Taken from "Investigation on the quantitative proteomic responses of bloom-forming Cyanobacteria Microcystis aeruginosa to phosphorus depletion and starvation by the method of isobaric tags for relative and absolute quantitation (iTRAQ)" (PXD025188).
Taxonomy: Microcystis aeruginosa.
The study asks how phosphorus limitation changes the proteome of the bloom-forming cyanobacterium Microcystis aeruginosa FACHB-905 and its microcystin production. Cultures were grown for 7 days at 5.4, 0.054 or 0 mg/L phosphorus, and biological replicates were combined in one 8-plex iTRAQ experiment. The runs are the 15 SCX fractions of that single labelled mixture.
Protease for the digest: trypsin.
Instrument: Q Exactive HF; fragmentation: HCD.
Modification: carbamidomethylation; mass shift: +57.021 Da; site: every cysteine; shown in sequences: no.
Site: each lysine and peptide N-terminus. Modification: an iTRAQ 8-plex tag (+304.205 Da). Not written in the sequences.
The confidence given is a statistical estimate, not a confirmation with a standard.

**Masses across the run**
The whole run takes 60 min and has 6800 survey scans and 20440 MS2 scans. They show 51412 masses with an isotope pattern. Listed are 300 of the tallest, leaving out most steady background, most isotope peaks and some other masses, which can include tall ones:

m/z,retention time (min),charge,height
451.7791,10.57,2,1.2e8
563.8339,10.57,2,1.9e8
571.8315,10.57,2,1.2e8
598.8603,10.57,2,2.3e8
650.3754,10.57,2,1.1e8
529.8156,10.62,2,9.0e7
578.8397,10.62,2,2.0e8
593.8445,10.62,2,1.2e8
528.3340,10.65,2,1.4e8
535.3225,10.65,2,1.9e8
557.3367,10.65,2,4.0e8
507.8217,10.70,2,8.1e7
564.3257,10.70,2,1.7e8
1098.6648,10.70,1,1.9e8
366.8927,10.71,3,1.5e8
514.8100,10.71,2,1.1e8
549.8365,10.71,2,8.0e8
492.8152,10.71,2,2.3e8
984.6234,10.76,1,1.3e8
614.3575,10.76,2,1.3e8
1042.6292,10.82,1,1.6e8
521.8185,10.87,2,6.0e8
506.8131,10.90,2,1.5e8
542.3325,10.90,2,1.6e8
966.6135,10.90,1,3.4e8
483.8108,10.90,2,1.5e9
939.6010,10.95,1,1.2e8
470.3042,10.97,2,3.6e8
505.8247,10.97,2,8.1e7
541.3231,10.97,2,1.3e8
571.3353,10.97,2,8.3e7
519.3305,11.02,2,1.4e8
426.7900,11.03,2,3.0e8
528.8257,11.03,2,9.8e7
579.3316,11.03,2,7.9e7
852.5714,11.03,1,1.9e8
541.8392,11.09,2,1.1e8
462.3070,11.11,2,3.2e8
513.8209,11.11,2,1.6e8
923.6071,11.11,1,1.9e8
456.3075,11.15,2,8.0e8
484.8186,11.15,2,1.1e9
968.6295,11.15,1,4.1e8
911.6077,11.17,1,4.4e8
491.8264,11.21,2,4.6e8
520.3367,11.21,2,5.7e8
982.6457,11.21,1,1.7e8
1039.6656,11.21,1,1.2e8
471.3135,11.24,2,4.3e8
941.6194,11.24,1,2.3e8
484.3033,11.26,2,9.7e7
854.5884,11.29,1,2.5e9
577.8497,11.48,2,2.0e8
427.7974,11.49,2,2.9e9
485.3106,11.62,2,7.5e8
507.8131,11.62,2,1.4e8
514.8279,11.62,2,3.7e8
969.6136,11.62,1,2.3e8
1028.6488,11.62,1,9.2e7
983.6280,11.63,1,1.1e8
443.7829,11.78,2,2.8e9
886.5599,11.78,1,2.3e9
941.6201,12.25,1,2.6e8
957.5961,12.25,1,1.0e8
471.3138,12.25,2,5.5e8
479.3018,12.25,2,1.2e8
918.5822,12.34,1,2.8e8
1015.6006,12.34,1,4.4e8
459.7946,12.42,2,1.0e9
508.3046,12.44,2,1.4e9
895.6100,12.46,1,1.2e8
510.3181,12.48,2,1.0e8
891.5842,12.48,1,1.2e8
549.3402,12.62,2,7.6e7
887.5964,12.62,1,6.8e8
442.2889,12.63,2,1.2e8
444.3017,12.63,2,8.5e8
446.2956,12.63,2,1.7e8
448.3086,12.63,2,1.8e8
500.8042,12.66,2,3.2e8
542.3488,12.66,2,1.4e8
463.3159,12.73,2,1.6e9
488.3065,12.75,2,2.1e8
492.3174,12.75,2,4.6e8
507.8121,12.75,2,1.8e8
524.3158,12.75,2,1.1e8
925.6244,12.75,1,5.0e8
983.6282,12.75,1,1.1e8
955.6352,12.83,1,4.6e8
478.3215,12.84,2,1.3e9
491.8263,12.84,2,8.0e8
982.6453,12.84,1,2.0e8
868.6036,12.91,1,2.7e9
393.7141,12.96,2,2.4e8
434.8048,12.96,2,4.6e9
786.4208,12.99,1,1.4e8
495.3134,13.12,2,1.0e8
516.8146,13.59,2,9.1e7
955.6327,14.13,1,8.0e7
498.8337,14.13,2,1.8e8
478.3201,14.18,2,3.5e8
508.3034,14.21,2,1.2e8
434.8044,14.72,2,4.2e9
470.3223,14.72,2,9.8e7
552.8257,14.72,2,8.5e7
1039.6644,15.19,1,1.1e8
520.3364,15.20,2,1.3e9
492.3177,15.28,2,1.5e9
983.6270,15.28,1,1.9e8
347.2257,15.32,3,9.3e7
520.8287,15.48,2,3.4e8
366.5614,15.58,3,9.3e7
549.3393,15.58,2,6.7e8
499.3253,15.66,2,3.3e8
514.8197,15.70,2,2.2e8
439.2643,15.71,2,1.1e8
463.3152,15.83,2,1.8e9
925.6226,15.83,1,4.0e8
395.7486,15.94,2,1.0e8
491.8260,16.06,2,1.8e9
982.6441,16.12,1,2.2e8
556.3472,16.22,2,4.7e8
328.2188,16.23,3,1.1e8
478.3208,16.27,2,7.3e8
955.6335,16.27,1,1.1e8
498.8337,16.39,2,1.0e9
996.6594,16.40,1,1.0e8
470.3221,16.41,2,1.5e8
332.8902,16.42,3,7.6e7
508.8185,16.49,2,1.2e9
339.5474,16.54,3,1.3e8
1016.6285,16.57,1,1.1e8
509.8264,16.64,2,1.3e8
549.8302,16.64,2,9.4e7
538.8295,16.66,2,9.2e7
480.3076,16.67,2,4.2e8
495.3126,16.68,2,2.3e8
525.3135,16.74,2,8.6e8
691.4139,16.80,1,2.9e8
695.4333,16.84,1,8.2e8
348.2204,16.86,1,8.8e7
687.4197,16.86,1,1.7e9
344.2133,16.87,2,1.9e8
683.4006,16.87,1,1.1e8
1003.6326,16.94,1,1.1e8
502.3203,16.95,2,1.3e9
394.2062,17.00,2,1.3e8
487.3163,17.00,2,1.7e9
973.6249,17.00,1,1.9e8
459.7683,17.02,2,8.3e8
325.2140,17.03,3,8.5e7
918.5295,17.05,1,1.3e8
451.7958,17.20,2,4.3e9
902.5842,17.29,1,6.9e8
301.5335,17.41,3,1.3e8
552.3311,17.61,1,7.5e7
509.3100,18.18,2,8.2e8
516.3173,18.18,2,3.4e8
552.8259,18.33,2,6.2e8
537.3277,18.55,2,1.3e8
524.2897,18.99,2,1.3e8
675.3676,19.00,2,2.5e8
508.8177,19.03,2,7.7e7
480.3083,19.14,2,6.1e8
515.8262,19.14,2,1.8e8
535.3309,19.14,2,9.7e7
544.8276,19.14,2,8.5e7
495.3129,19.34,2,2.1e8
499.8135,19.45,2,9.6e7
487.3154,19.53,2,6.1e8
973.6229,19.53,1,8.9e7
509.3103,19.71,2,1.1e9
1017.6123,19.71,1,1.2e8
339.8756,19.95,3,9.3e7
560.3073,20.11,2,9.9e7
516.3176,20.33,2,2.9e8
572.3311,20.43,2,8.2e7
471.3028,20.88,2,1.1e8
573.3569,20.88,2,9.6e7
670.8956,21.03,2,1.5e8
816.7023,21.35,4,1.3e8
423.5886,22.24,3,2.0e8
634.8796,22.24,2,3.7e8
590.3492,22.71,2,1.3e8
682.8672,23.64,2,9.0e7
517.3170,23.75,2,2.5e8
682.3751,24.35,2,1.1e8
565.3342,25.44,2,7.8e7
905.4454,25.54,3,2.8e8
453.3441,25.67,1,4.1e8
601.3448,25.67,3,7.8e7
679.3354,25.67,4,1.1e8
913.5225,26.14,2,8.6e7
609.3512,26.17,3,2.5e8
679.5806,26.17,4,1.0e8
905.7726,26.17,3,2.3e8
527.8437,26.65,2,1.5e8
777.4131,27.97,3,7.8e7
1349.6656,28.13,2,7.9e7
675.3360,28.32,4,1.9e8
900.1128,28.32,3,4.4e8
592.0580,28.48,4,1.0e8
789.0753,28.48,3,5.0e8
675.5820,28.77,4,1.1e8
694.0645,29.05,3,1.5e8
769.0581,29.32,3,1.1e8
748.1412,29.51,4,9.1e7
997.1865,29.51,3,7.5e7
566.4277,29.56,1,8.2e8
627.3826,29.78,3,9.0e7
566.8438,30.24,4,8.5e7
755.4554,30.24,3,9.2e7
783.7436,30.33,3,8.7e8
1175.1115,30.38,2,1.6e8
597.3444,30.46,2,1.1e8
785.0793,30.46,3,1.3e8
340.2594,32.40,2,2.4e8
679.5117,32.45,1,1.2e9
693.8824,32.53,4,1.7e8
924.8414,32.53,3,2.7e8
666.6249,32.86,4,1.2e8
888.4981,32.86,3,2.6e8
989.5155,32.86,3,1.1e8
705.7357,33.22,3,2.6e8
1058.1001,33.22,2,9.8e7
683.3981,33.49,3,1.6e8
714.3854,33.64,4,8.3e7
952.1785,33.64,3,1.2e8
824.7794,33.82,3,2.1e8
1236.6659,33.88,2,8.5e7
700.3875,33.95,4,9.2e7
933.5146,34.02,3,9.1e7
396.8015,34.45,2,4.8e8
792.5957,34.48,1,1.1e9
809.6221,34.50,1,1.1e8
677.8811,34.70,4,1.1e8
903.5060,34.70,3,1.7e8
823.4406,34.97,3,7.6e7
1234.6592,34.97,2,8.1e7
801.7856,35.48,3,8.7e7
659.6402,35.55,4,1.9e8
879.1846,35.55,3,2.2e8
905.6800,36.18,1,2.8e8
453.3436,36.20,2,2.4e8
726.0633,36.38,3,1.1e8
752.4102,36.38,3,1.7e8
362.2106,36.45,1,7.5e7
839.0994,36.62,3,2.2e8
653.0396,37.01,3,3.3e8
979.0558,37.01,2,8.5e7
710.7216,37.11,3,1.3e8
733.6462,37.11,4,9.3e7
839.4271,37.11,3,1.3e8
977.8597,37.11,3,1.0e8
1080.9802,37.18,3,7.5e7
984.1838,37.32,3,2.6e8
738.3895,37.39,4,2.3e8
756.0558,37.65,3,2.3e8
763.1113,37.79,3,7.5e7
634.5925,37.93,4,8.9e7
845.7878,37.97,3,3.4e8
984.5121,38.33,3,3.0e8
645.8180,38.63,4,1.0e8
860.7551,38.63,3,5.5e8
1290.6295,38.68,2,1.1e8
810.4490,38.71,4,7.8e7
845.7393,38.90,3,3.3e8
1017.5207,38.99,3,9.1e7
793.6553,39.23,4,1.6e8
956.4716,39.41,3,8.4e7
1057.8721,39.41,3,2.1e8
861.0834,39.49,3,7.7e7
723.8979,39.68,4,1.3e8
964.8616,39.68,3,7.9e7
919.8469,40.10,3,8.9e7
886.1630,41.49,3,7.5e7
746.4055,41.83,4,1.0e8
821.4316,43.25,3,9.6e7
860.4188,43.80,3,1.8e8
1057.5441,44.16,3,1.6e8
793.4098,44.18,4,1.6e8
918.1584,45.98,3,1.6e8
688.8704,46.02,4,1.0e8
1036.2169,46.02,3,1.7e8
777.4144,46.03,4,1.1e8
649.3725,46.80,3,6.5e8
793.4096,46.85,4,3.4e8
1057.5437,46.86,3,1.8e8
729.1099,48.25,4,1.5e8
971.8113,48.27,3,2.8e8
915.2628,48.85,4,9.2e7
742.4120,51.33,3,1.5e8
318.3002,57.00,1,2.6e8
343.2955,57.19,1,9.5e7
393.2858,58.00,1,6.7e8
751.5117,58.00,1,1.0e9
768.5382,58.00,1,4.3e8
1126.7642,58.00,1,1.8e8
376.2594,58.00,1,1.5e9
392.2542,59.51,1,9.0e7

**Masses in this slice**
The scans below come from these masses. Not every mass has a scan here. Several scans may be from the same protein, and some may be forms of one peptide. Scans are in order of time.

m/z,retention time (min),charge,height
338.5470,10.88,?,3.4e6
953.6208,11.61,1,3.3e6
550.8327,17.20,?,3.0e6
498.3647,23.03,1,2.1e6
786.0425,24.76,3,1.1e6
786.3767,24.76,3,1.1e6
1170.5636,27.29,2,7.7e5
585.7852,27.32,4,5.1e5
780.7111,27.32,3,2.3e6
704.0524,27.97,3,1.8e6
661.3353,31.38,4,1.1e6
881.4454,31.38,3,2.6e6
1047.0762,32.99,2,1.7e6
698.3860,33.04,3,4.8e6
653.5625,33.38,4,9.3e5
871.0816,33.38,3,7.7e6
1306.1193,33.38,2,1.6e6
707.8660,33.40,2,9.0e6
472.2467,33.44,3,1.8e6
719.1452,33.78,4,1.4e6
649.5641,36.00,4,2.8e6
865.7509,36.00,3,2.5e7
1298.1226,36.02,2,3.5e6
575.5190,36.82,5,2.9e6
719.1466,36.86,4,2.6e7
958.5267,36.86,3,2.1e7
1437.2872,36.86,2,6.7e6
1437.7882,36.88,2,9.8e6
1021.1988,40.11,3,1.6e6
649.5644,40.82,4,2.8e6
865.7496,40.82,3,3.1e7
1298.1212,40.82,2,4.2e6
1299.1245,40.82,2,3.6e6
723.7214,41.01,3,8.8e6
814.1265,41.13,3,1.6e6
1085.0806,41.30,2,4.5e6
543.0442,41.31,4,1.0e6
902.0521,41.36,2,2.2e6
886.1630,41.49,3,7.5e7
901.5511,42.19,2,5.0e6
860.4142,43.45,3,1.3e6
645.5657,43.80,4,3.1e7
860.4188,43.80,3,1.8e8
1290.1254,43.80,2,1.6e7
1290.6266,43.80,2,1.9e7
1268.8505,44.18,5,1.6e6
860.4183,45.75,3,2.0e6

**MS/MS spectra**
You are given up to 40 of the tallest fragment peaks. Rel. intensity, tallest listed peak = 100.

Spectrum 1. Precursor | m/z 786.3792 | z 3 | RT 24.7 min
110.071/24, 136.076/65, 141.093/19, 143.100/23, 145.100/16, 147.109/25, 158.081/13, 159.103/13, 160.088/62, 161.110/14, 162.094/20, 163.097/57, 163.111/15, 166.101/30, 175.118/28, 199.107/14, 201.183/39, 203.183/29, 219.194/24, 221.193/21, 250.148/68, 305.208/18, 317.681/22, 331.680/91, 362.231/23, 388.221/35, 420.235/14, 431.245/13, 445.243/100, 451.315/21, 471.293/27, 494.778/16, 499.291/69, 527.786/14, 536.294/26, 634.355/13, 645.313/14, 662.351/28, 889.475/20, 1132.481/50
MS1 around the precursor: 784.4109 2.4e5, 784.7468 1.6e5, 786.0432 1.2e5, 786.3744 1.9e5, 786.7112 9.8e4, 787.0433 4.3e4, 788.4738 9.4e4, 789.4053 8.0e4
Candidate sequences:
1) GHYLNVTAPTCEQM(+15.99)MQR isolated at M+1: 40%
2) GHYLNVTAPTCEQMM(+15.99)QR isolated at M+1: 25%
Explained peaks (first sequence): 110.071 -> imm H, 136.076 -> imm Y, 175.118 -> y1, 199.107 -> internal-PT, 250.148 -> b2++, 305.208 -> whole tag, 331.680 -> b3++, 362.231 -> b1, 388.221 -> b4++, 445.243 -> b5++, 471.293 -> a2, 494.778 -> b6++, 499.291 -> b2, 536.294 -> b7-H2O++, 634.355 -> a3, 645.313 -> y5-CH4SO, 662.351 -> b3, 889.475 -> b5, 1132.481 -> y9-CH4SO

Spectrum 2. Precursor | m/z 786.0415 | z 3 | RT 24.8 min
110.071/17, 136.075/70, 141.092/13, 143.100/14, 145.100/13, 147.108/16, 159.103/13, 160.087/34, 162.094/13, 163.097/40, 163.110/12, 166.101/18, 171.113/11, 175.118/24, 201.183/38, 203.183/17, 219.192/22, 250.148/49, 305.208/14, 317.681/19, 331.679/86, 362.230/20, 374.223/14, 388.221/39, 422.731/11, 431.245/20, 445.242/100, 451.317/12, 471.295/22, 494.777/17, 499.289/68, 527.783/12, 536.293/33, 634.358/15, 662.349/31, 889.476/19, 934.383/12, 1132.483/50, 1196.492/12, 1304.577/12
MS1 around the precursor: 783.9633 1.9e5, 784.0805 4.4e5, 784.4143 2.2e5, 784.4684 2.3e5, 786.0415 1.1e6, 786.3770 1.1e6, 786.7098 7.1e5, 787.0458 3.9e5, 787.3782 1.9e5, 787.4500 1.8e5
Candidate sequences:
1) GHYLNVTAPTCEQM(+15.99)MQR: 65%
2) GHYLNVTAPTCEQMM(+15.99)QR: 35%
Explained peaks (first sequence): 110.071 -> imm H, 136.075 -> imm Y, 175.118 -> y1, 250.148 -> b2++, 305.208 -> whole tag, 331.679 -> b3++, 362.230 -> b1, 388.221 -> b4++, 445.242 -> b5++, 471.295 -> a2, 494.777 -> b6++, 499.289 -> b2, 536.293 -> b7-H2O++, 634.358 -> a3, 662.349 -> b3, 889.476 -> b5, 934.383 -> y7-CH4SO, 1132.483 -> y9-CH4SO, 1196.492 -> y9

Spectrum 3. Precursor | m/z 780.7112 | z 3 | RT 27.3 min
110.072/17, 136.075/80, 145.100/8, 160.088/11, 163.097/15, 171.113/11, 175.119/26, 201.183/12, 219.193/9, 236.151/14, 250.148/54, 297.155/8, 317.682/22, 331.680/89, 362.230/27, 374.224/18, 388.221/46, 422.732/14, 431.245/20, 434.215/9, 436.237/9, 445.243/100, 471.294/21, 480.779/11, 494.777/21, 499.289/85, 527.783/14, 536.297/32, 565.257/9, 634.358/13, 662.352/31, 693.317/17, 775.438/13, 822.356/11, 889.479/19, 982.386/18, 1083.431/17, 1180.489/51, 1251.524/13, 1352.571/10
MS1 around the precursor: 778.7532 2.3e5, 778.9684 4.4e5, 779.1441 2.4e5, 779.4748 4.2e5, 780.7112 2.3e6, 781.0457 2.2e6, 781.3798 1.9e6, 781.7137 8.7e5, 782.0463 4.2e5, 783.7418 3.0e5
Candidate sequences:
1) GHYLNVTAPTCEQMMQR: 99%
Explained peaks: 110.072 -> imm H, 136.075 -> imm Y, 175.119 -> y1, 250.148 -> b2++, 331.680 -> b3++, 362.230 -> b1, 388.221 -> b4++, 434.215 -> y3, 436.237 -> b5-H2O++, 445.243 -> b5++, 471.294 -> a2, 494.777 -> b6++, 499.289 -> b2, 536.297 -> b7-H2O++, 565.257 -> y4, 634.358 -> a3, 662.352 -> b3, 693.317 -> y5, 775.438 -> b4, 822.356 -> y6, 889.479 -> b5, 982.386 -> y7, 1083.431 -> y8, 1180.489 -> y9, 1251.524 -> y10, 1352.571 -> y11

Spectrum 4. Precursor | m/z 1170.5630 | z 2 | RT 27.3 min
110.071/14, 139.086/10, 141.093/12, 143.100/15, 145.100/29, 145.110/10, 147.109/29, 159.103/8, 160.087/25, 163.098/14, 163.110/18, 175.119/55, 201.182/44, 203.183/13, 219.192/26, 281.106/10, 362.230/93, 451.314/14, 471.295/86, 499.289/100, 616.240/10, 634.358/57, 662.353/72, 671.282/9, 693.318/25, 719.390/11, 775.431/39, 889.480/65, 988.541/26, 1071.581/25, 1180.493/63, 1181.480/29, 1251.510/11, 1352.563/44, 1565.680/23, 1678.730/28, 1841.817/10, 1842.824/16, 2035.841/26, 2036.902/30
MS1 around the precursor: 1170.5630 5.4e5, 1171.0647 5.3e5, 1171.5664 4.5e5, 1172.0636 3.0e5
Same neutral mass as scan 3, in a different charge state and at about the same time. Shared peaks include that scan's b3, b4, b5, y1, y5, y9, y10 and y11.
Candidate sequences:
1) GHYLNVTAPTCEQMMQR: 99%
Explained peaks: 110.071 -> imm H, 175.119 -> y1, 362.230 -> b1, 471.295 -> a2, 499.289 -> b2, 634.358 -> a3, 662.353 -> b3, 693.318 -> y5, 775.431 -> b4, 889.480 -> b5, 988.541 -> b6, 1071.581 -> b7-H2O, 1180.493 -> y9, 1251.510 -> y10, 1352.563 -> y11, 1565.680 -> y13, 1678.730 -> y14, 1841.817 -> y15, 1842.824 -> y15 13C

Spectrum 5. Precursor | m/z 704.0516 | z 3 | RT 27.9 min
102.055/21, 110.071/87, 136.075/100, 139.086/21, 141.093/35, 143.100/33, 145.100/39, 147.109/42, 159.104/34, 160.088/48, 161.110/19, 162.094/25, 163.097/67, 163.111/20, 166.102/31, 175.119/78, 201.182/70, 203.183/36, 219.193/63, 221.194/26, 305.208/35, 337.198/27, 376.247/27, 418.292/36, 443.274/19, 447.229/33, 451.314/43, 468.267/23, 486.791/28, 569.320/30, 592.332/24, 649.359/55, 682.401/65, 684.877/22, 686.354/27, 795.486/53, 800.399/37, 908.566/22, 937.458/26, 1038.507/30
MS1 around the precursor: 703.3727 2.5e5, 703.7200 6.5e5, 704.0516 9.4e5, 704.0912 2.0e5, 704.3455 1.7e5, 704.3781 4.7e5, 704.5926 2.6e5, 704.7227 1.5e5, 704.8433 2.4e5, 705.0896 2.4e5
Candidate sequences:
1) YTIIIVTHNM(+15.99)QQATR isolated at M+1: 65%
Explained peaks: 110.071 -> imm H, 136.075 -> imm Y, 175.119 -> y1, 305.208 -> whole tag, 468.267 -> b1, 569.320 -> b2, 682.401 -> b3, 686.354 -> y6-CH4SO, 795.486 -> b4, 800.399 -> y7-CH4SO, 908.566 -> b5, 937.458 -> y8-CH4SO

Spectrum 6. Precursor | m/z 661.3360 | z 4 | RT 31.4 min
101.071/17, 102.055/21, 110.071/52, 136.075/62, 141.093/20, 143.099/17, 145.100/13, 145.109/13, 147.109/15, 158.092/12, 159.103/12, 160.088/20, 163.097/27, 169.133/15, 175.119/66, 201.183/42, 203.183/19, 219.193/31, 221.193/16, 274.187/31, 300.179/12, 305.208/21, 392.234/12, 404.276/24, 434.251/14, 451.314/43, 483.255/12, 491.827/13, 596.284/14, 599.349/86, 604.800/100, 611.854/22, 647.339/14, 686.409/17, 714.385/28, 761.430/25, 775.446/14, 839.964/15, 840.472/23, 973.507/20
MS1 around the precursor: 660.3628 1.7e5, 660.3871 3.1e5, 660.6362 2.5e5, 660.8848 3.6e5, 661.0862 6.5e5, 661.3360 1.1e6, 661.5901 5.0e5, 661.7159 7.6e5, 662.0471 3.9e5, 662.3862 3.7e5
Candidate sequences:
1) VFYHNQDIYSQEVDPVEVR isolated at M+1: 90%
Explained peaks: 101.071 -> imm Q, 102.055 -> imm E, 110.071 -> imm H, 136.075 -> imm Y, 158.092 -> y1-NH3, 175.119 -> y1, 274.187 -> y2, 300.179 -> y5++, 404.276 -> b1, 483.255 -> b5++, 596.284 -> b7-NH3++, 599.349 -> y5, 604.800 -> b7++, 686.409 -> a3, 714.385 -> y6

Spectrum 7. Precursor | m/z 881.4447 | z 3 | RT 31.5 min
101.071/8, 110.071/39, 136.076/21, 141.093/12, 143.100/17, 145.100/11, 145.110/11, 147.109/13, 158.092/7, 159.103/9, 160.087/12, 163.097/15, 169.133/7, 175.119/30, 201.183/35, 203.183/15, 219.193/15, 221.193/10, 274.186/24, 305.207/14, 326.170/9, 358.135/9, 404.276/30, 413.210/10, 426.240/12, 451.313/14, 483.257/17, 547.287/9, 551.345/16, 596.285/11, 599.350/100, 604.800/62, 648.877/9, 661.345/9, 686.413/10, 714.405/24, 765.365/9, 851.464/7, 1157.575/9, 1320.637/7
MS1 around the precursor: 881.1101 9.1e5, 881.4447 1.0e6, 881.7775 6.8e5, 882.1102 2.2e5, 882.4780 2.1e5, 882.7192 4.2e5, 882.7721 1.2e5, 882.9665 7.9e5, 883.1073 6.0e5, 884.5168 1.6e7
Candidate sequences:
1) VFYHNQDIYSQEVDPVEVR isolated at M+1: 99%
Explained peaks: 101.071 -> imm Q, 110.071 -> imm H, 136.076 -> imm Y, 158.092 -> y1-NH3, 175.119 -> y1, 274.186 -> y2, 326.170 -> internal-PVE, 358.135 -> internal-NQD, 404.276 -> b1, 426.240 -> b4++, 483.257 -> b5++, 547.287 -> b6++, 551.345 -> b2, 596.285 -> b7-NH3++, 599.350 -> y5, 604.800 -> b7++, 661.345 -> b8++, 686.413 -> a3, 714.405 -> b3, 851.464 -> b4, 1157.575 -> y10, 1320.637 -> y11

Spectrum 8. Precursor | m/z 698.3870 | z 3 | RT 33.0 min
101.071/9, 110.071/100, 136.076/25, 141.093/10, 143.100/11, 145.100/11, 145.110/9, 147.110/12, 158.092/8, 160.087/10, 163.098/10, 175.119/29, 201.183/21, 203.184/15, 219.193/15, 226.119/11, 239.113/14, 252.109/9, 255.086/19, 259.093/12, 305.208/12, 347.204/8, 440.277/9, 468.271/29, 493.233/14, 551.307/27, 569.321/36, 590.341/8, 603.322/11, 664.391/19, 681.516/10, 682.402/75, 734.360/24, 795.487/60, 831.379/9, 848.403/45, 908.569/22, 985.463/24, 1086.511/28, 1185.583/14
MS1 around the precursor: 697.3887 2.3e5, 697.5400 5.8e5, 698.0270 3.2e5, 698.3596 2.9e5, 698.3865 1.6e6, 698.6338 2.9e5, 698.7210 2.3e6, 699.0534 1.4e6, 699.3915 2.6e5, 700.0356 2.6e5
Candidate sequences:
1) YTIIIVTHNMQQATR: 99%
Explained peaks: 101.071 -> imm Q, 110.071 -> imm H, 136.076 -> imm Y, 158.092 -> y1-NH3, 175.119 -> y1, 239.113 -> internal-TH, 252.109 -> internal-HN, 347.204 -> y3, 440.277 -> a1, 468.271 -> b1, 493.233 -> y8++, 551.307 -> b2-H2O, 569.321 -> b2, 603.322 -> y5, 664.391 -> b3-H2O, 682.402 -> b3, 734.360 -> y6, 795.487 -> b4, 831.379 -> y7-NH3, 848.403 -> y7, 908.569 -> b5, 985.463 -> y8, 1086.511 -> y9, 1185.583 -> y10

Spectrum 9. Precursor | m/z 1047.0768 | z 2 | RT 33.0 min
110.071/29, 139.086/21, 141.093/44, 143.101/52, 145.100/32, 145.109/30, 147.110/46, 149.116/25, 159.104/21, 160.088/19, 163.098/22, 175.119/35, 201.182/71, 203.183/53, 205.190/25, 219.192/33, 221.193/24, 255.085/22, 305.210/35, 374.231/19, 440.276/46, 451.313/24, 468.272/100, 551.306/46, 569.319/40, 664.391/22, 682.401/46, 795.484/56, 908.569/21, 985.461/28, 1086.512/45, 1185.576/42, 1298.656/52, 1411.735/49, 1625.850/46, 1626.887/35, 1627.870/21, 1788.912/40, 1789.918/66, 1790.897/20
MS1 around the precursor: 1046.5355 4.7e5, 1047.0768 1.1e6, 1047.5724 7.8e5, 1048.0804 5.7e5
The same neutral mass as scan 8, at another charge and at about the same time. Recurring here: that scan's b2, b3, b4, b5, y1, y8, y9 and y10.
Candidate sequences:
1) YTIIIVTHNMQQATR: 99%
Explained peaks: 110.071 -> imm H, 175.119 -> y1, 305.210 -> whole tag, 440.276 -> a1, 468.272 -> b1, 551.306 -> b2-H2O, 569.319 -> b2, 664.391 -> b3-H2O, 682.401 -> b3, 795.484 -> b4, 908.569 -> b5, 985.461 -> y8, 1086.512 -> y9, 1185.576 -> y10, 1298.656 -> y11, 1411.735 -> y12, 1625.850 -> y14

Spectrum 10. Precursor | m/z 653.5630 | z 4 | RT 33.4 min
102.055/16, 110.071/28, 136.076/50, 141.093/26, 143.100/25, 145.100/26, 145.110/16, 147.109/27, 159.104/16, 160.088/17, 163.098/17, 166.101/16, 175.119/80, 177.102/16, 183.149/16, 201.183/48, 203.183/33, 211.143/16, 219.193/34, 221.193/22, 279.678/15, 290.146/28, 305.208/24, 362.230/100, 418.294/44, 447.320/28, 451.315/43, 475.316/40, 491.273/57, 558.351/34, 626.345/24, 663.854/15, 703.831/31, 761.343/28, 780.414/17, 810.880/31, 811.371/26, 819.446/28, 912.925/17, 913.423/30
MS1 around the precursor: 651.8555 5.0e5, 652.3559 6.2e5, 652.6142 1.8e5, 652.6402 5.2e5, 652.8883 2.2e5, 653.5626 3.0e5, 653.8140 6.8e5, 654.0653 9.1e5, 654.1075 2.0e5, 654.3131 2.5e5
Candidate sequences:
1) GITM(+15.99)GFVDLM(+15.99)REDYVEEDR: 90%
Explained peaks: 102.055 -> imm E, 136.076 -> imm Y, 175.119 -> y1, 290.146 -> y2, 362.230 -> b1, 447.320 -> a2, 475.316 -> b2, 558.351 -> b3-H2O, 780.414 -> b5

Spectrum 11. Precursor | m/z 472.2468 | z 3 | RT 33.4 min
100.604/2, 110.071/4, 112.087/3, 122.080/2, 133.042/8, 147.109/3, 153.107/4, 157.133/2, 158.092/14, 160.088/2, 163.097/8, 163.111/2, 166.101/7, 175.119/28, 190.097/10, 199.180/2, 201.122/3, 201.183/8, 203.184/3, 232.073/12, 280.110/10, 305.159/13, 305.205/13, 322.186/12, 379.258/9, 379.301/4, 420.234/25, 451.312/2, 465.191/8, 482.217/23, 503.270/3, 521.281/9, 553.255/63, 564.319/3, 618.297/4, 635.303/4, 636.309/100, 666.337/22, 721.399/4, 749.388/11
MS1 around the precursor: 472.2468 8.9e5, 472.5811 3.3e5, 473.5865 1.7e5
Candidate sequences:
1) DTDLLACFR: 99%
Explained peaks: 112.087 -> imm R-NH3, 133.042 -> imm C(cam), 158.092 -> y1-NH3, 175.119 -> y1, 232.073 -> internal-AC, 305.159 -> y2-NH3, 322.186 -> y2, 420.234 -> b1, 465.191 -> y3-NH3, 482.217 -> y3, 503.270 -> b2-H2O, 521.281 -> b2, 553.255 -> y4, 618.297 -> b3-H2O, 636.309 -> b3, 666.337 -> y5, 721.399 -> a4, 749.388 -> b4

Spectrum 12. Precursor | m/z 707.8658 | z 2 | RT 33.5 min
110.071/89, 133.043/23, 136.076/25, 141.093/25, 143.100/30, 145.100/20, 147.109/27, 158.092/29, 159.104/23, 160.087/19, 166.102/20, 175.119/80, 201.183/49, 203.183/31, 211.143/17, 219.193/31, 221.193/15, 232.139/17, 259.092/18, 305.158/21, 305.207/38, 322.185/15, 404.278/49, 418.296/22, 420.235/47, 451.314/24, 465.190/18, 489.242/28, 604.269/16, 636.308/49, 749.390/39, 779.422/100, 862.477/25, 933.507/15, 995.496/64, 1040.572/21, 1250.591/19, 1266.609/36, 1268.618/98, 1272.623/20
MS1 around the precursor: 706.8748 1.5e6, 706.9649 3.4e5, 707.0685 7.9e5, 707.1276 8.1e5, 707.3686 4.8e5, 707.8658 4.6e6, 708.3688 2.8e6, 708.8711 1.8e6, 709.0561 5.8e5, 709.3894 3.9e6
The same neutral mass as scan 11, in a different charge state and at about the same time. Recurring here: scan 11's b1, b3, b4, y1 and y2.
Candidate sequences:
1) DTDLLACFR: 99%
Explained peaks: 133.043 -> imm C(cam), 158.092 -> y1-NH3, 175.119 -> y1, 305.158 -> y2-NH3, 322.185 -> y2, 420.235 -> b1, 465.190 -> y3-NH3, 489.242 -> y8-H2O++, 636.308 -> b3, 749.390 -> b4, 779.422 -> y6, 862.477 -> b5, 933.507 -> b6, 995.496 -> y8

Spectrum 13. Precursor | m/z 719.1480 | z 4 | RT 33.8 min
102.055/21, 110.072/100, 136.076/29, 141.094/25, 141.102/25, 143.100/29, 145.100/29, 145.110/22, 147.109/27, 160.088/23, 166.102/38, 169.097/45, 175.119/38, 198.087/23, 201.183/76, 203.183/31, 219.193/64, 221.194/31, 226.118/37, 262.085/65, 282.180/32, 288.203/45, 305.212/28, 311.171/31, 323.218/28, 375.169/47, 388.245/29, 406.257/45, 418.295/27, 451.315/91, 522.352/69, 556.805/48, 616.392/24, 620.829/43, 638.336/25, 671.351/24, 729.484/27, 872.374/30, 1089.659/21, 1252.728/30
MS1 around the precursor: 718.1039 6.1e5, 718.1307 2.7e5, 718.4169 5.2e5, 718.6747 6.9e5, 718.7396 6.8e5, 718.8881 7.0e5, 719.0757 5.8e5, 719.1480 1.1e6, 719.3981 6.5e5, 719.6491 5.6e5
Candidate sequences:
1) TPIIMHDYLTGGFTANTTLAK: 90%
Explained peaks: 110.072 -> imm H, 136.076 -> imm Y, 305.212 -> whole tag, 406.257 -> b1, 451.315 -> y1, 522.352 -> y2, 556.805 -> b7++, 616.392 -> b3, 638.336 -> b8++, 729.484 -> b4

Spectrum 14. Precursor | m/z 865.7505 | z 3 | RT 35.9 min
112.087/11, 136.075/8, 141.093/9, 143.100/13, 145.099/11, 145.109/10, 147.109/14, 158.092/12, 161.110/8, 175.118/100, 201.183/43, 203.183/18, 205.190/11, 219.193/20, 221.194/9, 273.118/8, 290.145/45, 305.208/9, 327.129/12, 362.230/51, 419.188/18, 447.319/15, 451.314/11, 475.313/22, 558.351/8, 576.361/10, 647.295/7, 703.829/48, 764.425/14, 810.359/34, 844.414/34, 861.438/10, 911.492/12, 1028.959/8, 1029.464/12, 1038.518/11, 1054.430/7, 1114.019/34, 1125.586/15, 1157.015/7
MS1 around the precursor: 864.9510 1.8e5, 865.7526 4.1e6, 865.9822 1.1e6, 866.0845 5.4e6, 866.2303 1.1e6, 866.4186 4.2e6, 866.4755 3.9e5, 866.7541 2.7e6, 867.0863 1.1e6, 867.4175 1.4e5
Compared with scan 10, this peptide measures about 15.99 Da lighter. Shared peaks include scan 10's b1, b2, y1 and y2. Moved by the same mass: that scan's b5 to 764.425.
Candidate sequences:
1) GITMGFVDLM(+15.99)REDYVEEDR: 99%
Explained peaks: 112.087 -> imm R-NH3, 136.075 -> imm Y, 158.092 -> y1-NH3, 175.118 -> y1, 273.118 -> y2-NH3, 290.145 -> y2, 305.208 -> whole tag, 362.230 -> b1, 419.188 -> y3, 447.319 -> a2, 475.313 -> b2, 558.351 -> b3-H2O, 576.361 -> b3, 647.295 -> y5, 764.425 -> b5, 810.359 -> y6, 844.414 -> precursor-CH4SO+++, 911.492 -> b6, 1054.430 -> y8, 1125.586 -> b8

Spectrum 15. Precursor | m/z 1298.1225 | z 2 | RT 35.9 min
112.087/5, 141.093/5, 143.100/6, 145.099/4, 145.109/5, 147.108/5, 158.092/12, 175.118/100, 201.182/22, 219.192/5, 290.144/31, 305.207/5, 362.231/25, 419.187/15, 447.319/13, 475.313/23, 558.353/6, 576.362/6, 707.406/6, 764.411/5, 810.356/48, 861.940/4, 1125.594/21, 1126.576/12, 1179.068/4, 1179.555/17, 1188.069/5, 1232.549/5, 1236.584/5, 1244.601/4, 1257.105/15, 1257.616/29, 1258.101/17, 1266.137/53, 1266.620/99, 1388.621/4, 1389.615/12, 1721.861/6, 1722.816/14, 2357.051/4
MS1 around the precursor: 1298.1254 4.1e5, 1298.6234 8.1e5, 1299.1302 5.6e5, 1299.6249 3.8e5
Same neutral mass as scan 14, at another charge and at about the same time. Recurring here: scan 14's b1, b2, b3, b8, y1, y2, y3 and y6.
Candidate sequences:
1) GITMGFVDLM(+15.99)REDYVEEDR: 99%
Explained peaks: 112.087 -> imm R-NH3, 158.092 -> y1-NH3, 175.118 -> y1, 290.144 -> y2, 362.231 -> b1, 419.187 -> y3, 447.319 -> a2, 475.313 -> b2, 558.353 -> b3-H2O, 576.362 -> b3, 707.406 -> b4, 810.356 -> y6, 1125.594 -> b8

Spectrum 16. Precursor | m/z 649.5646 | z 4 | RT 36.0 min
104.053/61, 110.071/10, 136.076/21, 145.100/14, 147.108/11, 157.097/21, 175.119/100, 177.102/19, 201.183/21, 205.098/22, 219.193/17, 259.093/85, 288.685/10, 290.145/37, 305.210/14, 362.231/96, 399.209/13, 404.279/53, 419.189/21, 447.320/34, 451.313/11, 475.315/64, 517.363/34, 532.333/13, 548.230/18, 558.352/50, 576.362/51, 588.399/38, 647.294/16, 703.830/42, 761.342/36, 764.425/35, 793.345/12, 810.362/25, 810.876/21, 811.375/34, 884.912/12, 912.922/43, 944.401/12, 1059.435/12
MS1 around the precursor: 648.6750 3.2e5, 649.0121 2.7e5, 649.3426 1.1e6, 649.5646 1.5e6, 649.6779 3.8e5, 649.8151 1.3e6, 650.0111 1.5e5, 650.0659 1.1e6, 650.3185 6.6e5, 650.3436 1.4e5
The same neutral mass as scan 14, at another charge and at about the same time. The peaks in common include scan 14's b2, b3, b5, y1, y2, y3, y5 and y6.
Candidate sequences:
1) GITMGFVDLM(+15.99)REDYVEEDR: 98%
Explained peaks: 104.053 -> imm M, 136.076 -> imm Y, 175.119 -> y1, 177.102 -> internal-GF-CO, 205.098 -> internal-GF, 259.093 -> internal-EE, 290.145 -> y2, 305.210 -> whole tag, 362.231 -> b1, 419.189 -> y3, 447.320 -> a2, 475.315 -> b2, 548.230 -> y4, 558.352 -> b3-H2O, 576.362 -> b3, 647.294 -> y5, 761.342 -> y12-CH4SO++, 764.425 -> b5, 793.345 -> y12++, 810.362 -> y6

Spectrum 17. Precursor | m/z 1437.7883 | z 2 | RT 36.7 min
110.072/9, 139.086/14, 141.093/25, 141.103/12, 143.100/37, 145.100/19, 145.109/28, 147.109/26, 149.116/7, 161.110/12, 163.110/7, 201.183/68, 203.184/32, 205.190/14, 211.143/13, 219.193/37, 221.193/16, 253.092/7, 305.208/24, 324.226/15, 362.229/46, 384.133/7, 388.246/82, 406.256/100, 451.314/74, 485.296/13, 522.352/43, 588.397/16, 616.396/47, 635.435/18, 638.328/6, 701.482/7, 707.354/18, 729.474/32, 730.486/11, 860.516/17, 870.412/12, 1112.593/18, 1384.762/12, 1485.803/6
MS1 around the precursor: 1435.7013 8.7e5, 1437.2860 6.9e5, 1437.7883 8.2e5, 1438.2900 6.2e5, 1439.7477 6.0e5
Candidate sequences:
1) TPIIMHDYLTGGFTANTTLAK isolated at M+1: 99%
Explained peaks: 110.072 -> imm H, 211.143 -> internal-PI, 253.092 -> internal-HD, 305.208 -> whole tag, 324.226 -> internal-PII, 384.133 -> internal-MHD, 406.256 -> b1, 451.314 -> y1, 485.296 -> b2-H2O, 522.352 -> y2, 588.397 -> a3, 616.396 -> b3, 635.435 -> y3, 701.482 -> a4, 729.474 -> b4, 860.516 -> b5, 1112.593 -> b7, 1384.762 -> y11, 1485.803 -> y12

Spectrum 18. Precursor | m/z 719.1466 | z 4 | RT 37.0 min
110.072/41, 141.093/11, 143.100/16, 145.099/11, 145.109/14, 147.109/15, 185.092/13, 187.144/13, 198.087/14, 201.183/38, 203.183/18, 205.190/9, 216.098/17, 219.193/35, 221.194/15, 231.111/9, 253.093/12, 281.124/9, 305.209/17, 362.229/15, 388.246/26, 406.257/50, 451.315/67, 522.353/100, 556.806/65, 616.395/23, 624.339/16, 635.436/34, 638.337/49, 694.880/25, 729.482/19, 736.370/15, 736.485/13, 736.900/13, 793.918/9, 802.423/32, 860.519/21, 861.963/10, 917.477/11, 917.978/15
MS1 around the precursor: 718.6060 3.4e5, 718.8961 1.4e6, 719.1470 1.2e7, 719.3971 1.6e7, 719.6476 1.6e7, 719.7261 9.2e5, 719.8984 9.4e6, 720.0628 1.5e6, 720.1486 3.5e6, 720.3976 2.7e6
Same precursor as scan 13, but 3 min later. Recurring here: that scan's b1, b3, b4, b7++, b8++, y1 and y2.
Candidate sequences:
1) TPIIMHDYLTGGFTANTTLAK: 99%
Explained peaks: 110.072 -> imm H, 198.087 -> internal-NT-H2O, 216.098 -> internal-NT, 253.093 -> internal-HD, 305.209 -> whole tag, 406.257 -> b1, 451.315 -> y1, 522.353 -> y2, 556.806 -> b7++, 616.395 -> b3, 635.436 -> y3, 638.337 -> b8++, 694.880 -> b9++, 729.482 -> b4, 736.485 -> y4, 802.423 -> b12++, 860.519 -> b5, 917.477 -> b14-H2O++, 917.978 -> b14-H2O++ 13C

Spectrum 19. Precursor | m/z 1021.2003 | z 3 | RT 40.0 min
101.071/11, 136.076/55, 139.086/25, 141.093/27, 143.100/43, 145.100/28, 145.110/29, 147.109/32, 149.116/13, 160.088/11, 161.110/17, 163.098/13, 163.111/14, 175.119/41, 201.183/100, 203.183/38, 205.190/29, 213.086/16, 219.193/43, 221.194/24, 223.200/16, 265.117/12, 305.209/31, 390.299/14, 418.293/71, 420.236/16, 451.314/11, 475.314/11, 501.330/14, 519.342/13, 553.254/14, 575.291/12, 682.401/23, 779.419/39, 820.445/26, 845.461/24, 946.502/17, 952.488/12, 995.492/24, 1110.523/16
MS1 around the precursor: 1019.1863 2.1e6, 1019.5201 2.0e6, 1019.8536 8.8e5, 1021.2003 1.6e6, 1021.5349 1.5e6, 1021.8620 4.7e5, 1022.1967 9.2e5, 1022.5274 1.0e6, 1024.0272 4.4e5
Against scan 12, this peptide measures about 1646.86 Da heavier. Shared peaks include scan 12's y1, y6 and y8.
Candidate sequences:
1) LTYYTPDYTPKDTDLLACFR: 99%
Explained peaks: 136.076 -> imm Y, 175.119 -> y1, 305.209 -> whole tag, 390.299 -> a1, 418.293 -> b1, 501.330 -> b2-H2O, 519.342 -> b2, 553.254 -> y4, 682.401 -> b3, 779.419 -> y6, 820.445 -> y11++, 845.461 -> b4, 946.502 -> b5, 952.488 -> y13++, 995.492 -> y8, 1110.523 -> y9

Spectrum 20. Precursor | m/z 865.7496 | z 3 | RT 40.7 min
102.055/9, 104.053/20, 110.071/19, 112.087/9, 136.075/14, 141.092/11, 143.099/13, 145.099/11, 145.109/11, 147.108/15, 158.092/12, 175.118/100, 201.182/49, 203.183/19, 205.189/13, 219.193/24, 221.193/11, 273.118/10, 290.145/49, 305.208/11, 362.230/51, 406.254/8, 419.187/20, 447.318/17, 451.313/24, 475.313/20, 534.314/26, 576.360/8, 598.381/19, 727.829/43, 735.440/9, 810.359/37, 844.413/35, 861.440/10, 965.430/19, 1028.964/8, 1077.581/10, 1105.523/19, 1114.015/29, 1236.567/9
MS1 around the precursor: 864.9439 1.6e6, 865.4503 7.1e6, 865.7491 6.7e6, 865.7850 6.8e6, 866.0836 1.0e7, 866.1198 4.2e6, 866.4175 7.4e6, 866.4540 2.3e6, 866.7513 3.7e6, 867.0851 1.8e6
The same neutral mass as scan 16, in a different charge state, but 5 min later. A modification may sit on another residue here, which would move the fragments between the two sites. Recurring here: that scan's b1, b2, b3, y1, y2, y3 and y6.
Candidate sequences:
1) GITM(+15.99)GFVDLMREDYVEEDR: 90%
Explained peaks: 102.055 -> imm E, 104.053 -> imm M, 112.087 -> imm R-NH3, 136.075 -> imm Y, 158.092 -> y1-NH3, 175.118 -> y1, 273.118 -> y2-NH3, 290.145 -> y2, 362.230 -> b1, 419.187 -> y3, 447.318 -> a2, 475.313 -> b2, 576.360 -> b3, 727.829 -> y11++, 810.359 -> y6, 844.413 -> precursor-CH4SO+++, 1077.581 -> b8-CH4SO

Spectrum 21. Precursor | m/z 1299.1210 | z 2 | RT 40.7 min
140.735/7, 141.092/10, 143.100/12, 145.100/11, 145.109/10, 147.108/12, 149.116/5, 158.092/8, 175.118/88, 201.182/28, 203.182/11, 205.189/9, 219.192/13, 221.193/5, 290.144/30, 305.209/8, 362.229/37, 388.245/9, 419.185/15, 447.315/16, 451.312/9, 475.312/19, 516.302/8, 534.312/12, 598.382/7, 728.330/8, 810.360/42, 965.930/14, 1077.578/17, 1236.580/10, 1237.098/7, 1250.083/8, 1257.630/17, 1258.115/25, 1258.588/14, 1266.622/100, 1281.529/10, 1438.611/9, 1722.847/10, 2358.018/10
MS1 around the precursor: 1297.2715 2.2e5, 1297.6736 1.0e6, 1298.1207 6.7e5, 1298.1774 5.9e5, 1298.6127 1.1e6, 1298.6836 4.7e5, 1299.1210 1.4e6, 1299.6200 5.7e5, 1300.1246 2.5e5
Candidate sequences:
1) GITM(+15.99)GFVDLMREDYVEEDR isolated at M+2: 45%
2) GITMGFVDLM(+15.99)REDYVEEDR isolated at M+2: 40%
Explained peaks (first sequence): 158.092 -> y1-NH3, 175.118 -> y1, 290.144 -> y2, 305.209 -> whole tag, 362.229 -> b1, 419.185 -> y3, 447.315 -> a2, 475.312 -> b2, 810.360 -> y6, 1077.578 -> b8-CH4SO

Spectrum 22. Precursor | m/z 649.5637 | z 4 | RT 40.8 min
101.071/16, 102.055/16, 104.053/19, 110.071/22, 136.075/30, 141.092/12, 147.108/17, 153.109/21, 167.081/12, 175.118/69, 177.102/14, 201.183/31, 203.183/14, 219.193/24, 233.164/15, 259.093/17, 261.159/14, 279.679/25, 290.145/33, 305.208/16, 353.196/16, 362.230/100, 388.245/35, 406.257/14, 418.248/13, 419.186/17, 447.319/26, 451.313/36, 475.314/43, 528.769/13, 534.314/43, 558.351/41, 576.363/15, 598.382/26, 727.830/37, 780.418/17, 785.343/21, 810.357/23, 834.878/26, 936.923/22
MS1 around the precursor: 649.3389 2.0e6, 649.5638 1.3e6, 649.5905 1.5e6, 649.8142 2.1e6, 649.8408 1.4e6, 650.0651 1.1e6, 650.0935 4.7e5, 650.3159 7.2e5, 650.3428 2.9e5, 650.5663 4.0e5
Same neutral mass as scan 20, in a different charge state and at about the same time. Recurring here: scan 20's b1, b2, b3, y1, y2, y3, y6 and y11++.
Candidate sequences:
1) GITM(+15.99)GFVDLMREDYVEEDR: 99%
Explained peaks: 102.055 -> imm E, 104.053 -> imm M, 136.075 -> imm Y, 175.118 -> y1, 259.093 -> internal-EE, 290.145 -> y2, 362.230 -> b1, 419.186 -> y3, 447.319 -> a2, 475.314 -> b2, 558.351 -> b3-H2O, 576.363 -> b3, 727.830 -> y11++, 780.418 -> b5, 785.343 -> y12++, 810.357 -> y6, 834.878 -> y13++, 936.923 -> y15++

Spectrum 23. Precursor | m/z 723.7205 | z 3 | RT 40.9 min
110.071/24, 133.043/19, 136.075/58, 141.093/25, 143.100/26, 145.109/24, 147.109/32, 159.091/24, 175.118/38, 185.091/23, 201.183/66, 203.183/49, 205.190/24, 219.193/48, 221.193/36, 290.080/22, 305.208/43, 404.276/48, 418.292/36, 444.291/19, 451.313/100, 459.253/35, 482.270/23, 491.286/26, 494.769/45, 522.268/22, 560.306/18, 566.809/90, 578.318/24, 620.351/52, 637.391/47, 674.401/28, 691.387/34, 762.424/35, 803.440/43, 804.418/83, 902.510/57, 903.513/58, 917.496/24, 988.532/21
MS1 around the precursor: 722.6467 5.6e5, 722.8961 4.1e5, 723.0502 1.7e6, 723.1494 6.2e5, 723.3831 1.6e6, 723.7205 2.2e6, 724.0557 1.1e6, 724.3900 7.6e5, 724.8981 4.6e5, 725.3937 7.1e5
Candidate sequences:
1) WSPELAAACELWK: 99%
Explained peaks: 133.043 -> imm C(cam), 159.091 -> imm W, 305.208 -> whole tag, 451.313 -> y1, 491.286 -> b1, 560.306 -> b2-H2O, 578.318 -> b2, 637.391 -> y2, 804.418 -> b4, 917.496 -> b5, 988.532 -> b6

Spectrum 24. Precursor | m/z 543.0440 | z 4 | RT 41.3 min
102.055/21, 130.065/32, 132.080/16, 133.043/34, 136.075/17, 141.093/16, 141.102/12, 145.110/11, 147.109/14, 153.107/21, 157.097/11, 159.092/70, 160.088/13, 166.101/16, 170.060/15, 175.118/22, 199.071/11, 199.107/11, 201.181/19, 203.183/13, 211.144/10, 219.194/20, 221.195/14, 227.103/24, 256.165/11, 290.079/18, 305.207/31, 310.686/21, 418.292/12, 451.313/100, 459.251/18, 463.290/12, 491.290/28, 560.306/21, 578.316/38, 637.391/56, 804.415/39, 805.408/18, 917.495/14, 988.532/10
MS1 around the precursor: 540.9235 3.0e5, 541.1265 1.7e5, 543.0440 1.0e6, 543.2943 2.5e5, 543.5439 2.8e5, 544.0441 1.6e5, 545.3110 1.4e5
The same neutral mass as scan 23, at another charge and at about the same time. The peaks in common include that scan's b1, b2, b4, b5, b6, y1 and y2.
Candidate sequences:
1) WSPELAAACELWK: 99%
Explained peaks: 102.055 -> imm E, 133.043 -> imm C(cam), 159.092 -> imm W, 199.107 -> internal-PE-CO, 227.103 -> internal-PE, 256.165 -> internal-LAA, 290.079 -> internal-CE, 305.207 -> whole tag, 310.686 -> y2-NH3++, 451.313 -> y1, 463.290 -> a1, 491.290 -> b1, 560.306 -> b2-H2O, 578.316 -> b2, 637.391 -> y2, 804.415 -> b4, 917.495 -> b5, 988.532 -> b6

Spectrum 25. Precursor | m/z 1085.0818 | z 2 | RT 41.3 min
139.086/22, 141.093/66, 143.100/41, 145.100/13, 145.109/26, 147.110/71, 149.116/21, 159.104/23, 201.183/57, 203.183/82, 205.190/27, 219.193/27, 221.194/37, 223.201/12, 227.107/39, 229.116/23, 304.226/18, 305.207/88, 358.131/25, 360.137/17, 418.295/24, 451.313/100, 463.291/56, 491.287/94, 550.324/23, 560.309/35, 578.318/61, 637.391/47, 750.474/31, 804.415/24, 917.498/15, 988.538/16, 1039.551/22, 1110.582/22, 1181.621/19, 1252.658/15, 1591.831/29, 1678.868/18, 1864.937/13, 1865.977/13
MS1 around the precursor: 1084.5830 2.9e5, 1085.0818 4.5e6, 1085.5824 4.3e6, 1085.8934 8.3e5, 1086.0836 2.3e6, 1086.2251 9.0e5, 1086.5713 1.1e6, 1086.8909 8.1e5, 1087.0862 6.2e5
Same neutral mass as scan 24, at another charge and at about the same time. Shared peaks include scan 24's b1, b2, b4, b5, b6, y1 and y2.
Candidate sequences:
1) WSPELAAACELWK: 99%
Explained peaks: 451.313 -> y1, 463.291 -> a1, 491.287 -> b1, 550.324 -> a2, 560.309 -> b2-H2O, 578.318 -> b2, 637.391 -> y2, 750.474 -> y3, 804.415 -> b4, 917.498 -> b5, 988.538 -> b6, 1039.551 -> y5, 1110.582 -> y6, 1181.621 -> y7, 1252.658 -> y8, 1591.831 -> y11, 1678.868 -> y12

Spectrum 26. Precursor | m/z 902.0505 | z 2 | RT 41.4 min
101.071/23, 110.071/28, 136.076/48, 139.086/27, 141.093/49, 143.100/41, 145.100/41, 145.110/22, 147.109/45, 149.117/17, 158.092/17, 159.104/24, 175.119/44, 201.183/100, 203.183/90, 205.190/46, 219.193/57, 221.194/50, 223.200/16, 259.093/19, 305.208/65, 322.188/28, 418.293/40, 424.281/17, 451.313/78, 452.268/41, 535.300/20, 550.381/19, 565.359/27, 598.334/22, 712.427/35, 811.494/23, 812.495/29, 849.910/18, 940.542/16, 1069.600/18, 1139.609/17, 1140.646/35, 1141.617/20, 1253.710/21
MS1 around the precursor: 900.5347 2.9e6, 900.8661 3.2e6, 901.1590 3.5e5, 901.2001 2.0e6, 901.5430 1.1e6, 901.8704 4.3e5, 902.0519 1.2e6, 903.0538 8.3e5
Candidate sequences:
1) FLFVQ(+0.98)EAIVK: 95%
Explained peaks: 305.208 -> whole tag, 424.281 -> a1, 451.313 -> y1, 550.381 -> y2, 565.359 -> b2, 712.427 -> b3, 811.494 -> b4, 940.542 -> b5, 1253.710 -> b8

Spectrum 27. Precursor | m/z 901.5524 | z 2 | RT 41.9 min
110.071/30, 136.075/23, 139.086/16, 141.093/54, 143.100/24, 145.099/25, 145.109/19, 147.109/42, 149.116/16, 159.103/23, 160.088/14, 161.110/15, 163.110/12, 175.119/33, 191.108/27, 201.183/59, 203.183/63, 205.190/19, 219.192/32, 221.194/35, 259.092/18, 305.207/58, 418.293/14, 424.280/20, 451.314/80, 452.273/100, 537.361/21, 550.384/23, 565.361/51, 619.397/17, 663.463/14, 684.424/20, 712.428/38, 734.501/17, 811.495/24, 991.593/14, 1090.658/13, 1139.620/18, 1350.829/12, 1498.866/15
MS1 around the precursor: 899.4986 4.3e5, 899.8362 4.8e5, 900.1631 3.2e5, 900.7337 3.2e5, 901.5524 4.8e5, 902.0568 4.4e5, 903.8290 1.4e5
Compared with scan 26, the neutral mass is about 1.00 Da lighter. The peaks in common include that scan's b2, b3, b4, y1 and y2.
Candidate sequences:
1) FLFVQEAIVK: 99%
Explained peaks: 424.280 -> a1, 451.314 -> y1, 452.273 -> b1, 537.361 -> a2, 550.384 -> y2, 565.361 -> b2, 663.463 -> y3, 684.424 -> a3, 712.428 -> b3, 734.501 -> y4, 811.495 -> b4, 991.593 -> y6, 1090.658 -> y7, 1139.620 -> b7, 1350.829 -> y9

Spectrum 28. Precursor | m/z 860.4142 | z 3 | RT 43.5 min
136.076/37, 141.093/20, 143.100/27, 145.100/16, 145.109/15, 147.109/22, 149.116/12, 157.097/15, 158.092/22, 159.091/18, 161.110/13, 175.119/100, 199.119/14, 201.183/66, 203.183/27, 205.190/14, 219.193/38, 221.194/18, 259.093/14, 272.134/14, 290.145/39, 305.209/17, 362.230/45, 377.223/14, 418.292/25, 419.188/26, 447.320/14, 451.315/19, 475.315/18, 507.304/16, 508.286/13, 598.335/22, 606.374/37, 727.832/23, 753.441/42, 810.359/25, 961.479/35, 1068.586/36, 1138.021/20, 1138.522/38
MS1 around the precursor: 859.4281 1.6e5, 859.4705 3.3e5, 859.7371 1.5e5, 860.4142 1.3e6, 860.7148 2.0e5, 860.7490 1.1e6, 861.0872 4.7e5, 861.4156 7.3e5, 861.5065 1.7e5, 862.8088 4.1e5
Compared with scan 22, the neutral mass is about 16.00 Da lighter. Recurring here: that scan's b1, b2, y1, y2, y3, y6 and y11++.
Candidate sequences:
1) GITMGFVDLMREDYVEEDR: 90%
Explained peaks: 136.076 -> imm Y, 158.092 -> y1-NH3, 175.119 -> y1, 272.134 -> y2-H2O, 290.145 -> y2, 362.230 -> b1, 419.188 -> y3, 447.320 -> a2, 475.315 -> b2, 727.832 -> y11++, 810.359 -> y6

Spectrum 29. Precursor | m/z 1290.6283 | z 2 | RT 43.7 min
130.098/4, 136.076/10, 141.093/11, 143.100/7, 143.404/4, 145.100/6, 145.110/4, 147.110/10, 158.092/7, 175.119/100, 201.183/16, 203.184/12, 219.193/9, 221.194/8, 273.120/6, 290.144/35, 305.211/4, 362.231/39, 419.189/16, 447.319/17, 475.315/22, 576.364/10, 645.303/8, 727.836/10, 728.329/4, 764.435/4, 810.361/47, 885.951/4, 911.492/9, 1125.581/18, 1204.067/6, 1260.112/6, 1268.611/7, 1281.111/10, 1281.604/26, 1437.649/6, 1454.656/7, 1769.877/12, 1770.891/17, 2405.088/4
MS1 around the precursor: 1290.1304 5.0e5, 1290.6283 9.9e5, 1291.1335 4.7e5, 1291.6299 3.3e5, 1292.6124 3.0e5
Candidate sequences:
1) GITMGFVDLMREDYVEEDR isolated at M+1: 99%
Explained peaks: 136.076 -> imm Y, 158.092 -> y1-NH3, 175.119 -> y1, 273.120 -> y2-NH3, 290.144 -> y2, 305.211 -> whole tag, 362.231 -> b1, 419.189 -> y3, 447.319 -> a2, 475.315 -> b2, 576.364 -> b3, 727.836 -> y11++, 764.435 -> b5, 810.361 -> y6, 911.492 -> b6, 1125.581 -> b8, 1281.111 -> precursor-H2O++, 1281.604 -> precursor-NH3++, 1454.656 -> y11, 1769.877 -> b13, 1770.891 -> b13 13C, 2405.088 -> b18

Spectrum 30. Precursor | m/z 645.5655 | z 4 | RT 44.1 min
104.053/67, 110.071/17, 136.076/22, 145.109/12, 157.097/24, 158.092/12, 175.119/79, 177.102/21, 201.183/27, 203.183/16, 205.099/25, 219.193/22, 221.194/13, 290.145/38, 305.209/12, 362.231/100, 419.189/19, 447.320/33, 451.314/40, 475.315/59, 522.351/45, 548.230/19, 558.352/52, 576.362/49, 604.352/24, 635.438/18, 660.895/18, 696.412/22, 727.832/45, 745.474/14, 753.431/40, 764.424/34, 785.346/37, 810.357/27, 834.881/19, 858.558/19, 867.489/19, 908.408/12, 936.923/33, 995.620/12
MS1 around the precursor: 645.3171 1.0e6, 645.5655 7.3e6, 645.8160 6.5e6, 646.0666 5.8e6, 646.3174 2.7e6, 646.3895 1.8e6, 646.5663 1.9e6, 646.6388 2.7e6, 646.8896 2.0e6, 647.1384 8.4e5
The same neutral mass as scan 28, at another charge. Shared peaks include scan 28's b1, b2, y1, y2, y3, y6 and y11++.
Candidate sequences:
1) GITMGFVDLMREDYVEEDR: 99%
Explained peaks: 104.053 -> imm M, 136.076 -> imm Y, 158.092 -> y1-NH3, 175.119 -> y1, 177.102 -> internal-GF-CO, 205.099 -> internal-GF, 290.145 -> y2, 305.209 -> whole tag, 362.231 -> b1, 419.189 -> y3, 447.320 -> a2, 475.315 -> b2, 548.230 -> y4, 558.352 -> b3-H2O, 576.362 -> b3, 727.832 -> y11++, 764.424 -> b5, 785.346 -> y12++, 810.357 -> y6, 834.881 -> y13++, 908.408 -> y14++, 936.923 -> y15++

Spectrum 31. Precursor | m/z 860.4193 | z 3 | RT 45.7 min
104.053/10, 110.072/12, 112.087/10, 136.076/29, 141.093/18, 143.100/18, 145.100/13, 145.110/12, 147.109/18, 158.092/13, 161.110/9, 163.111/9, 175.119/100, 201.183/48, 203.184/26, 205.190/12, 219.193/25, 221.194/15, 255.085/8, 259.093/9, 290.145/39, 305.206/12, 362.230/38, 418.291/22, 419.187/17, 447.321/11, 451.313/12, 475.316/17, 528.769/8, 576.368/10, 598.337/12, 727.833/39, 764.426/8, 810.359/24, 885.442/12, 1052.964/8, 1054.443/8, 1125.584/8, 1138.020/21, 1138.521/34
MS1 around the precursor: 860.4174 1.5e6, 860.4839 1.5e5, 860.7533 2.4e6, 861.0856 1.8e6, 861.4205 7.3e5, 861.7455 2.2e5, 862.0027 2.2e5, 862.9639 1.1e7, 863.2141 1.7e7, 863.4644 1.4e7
Same neutral mass as scan 30, in a different charge state, but 2 min later. Shared peaks include that scan's b2, b3, b5, y1, y2, y3, y6 and y11++.
Candidate sequences:
1) GITMGFVDLMREDYVEEDR: 99%
Explained peaks: 104.053 -> imm M, 112.087 -> imm R-NH3, 136.076 -> imm Y, 158.092 -> y1-NH3, 175.119 -> y1, 259.093 -> internal-EE, 290.145 -> y2, 362.230 -> b1, 419.187 -> y3, 447.321 -> a2, 475.316 -> b2, 576.368 -> b3, 727.833 -> y11++, 764.426 -> b5, 810.359 -> y6, 885.442 -> b13++, 1052.964 -> y17++, 1054.443 -> y8, 1125.584 -> b8

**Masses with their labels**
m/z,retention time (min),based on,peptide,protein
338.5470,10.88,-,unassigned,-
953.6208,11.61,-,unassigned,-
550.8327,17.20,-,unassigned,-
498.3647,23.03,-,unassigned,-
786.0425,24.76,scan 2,GHYLNVTAPTCEQM(+15.99)MQR (site uncertain),cbbL
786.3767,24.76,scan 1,GHYLNVTAPTCEQM(+15.99)MQR isolated at M+1 (only a guess),"cbbL, if the peptide is right"
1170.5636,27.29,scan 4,GHYLNVTAPTCEQMMQR,cbbL
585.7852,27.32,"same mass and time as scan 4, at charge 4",GHYLNVTAPTCEQMMQR,cbbL
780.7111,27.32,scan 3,GHYLNVTAPTCEQMMQR,cbbL
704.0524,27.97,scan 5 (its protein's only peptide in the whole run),YTIIIVTHNM(+15.99)QQATR isolated at M+1 (uncertain),"pstB, if the peptide is right (rests on one peptide)"
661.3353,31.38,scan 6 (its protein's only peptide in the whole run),VFYHNQDIYSQEVDPVEVR isolated at M+1,pstB (rests on one peptide)
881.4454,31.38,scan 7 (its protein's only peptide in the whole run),VFYHNQDIYSQEVDPVEVR isolated at M+1,pstB (rests on one peptide)
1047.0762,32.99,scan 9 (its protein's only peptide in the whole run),YTIIIVTHNMQQATR,pstB (rests on one peptide)
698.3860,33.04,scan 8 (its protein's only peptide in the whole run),YTIIIVTHNMQQATR,pstB (rests on one peptide)
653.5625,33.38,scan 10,GITM(+15.99)GFVDLM(+15.99)REDYVEEDR,cbbL
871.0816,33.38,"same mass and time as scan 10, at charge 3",GITM(+15.99)GFVDLM(+15.99)REDYVEEDR,cbbL
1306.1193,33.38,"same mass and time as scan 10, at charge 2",GITM(+15.99)GFVDLM(+15.99)REDYVEEDR,cbbL
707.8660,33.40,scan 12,DTDLLACFR,cbbL
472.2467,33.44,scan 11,DTDLLACFR,cbbL
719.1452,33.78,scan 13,TPIIMHDYLTGGFTANTTLAK,cbbL
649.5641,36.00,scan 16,GITMGFVDLM(+15.99)REDYVEEDR,cbbL
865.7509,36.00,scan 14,GITMGFVDLM(+15.99)REDYVEEDR,cbbL
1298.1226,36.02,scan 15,GITMGFVDLM(+15.99)REDYVEEDR,cbbL
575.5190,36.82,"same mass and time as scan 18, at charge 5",TPIIMHDYLTGGFTANTTLAK,cbbL
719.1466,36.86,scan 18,TPIIMHDYLTGGFTANTTLAK,cbbL
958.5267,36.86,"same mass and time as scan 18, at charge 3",TPIIMHDYLTGGFTANTTLAK,cbbL
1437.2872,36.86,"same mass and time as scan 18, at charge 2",TPIIMHDYLTGGFTANTTLAK,cbbL
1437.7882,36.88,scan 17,TPIIMHDYLTGGFTANTTLAK isolated at M+1,cbbL
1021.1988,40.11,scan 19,LTYYTPDYTPKDTDLLACFR,cbbL
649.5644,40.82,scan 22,GITM(+15.99)GFVDLMREDYVEEDR,cbbL
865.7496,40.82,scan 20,GITM(+15.99)GFVDLMREDYVEEDR,cbbL
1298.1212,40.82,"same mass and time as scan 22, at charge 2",GITM(+15.99)GFVDLMREDYVEEDR,cbbL
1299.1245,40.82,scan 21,GITM(+15.99)GFVDLMREDYVEEDR isolated at M+2 (site uncertain),cbbL
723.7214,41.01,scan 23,WSPELAAACELWK,cbbL
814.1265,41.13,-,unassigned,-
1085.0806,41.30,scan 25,WSPELAAACELWK,cbbL
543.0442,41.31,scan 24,WSPELAAACELWK,cbbL
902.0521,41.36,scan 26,FLFVQ(+0.98)EAIVK,cbbL
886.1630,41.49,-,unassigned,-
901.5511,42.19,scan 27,FLFVQEAIVK,cbbL
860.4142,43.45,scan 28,GITMGFVDLMREDYVEEDR,cbbL
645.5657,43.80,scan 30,GITMGFVDLMREDYVEEDR,cbbL
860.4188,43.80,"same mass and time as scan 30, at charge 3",GITMGFVDLMREDYVEEDR,cbbL
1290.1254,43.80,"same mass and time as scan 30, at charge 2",GITMGFVDLMREDYVEEDR,cbbL
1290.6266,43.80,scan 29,GITMGFVDLMREDYVEEDR isolated at M+1,cbbL
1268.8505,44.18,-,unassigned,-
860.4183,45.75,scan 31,GITMGFVDLMREDYVEEDR,cbbL

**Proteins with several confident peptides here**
- Scans 2, 3, 4, 10, 11, 12, 13, 14, 15, 16, 17, 18, 19, 20, 21, 22, 23, 24, 25, 26, 27, 28, 29, 30 and 31: 7 peptides of Ribulose bisphosphate carboxylase large chain (cbbL, B0JVL8). These scans cover residues 18-37, 214-223, 233-249, 258-278, 336-354 and 447-459 of its 471 residues. Scan 1 may belong here too.
- Scans 6, 7, 8 and 9: 2 peptides of Phosphate transport ATP-binding protein (pstB, B0JWH7). These scans cover residues 75-93 and 204-218 of its 267 residues. Scan 5 may belong here too.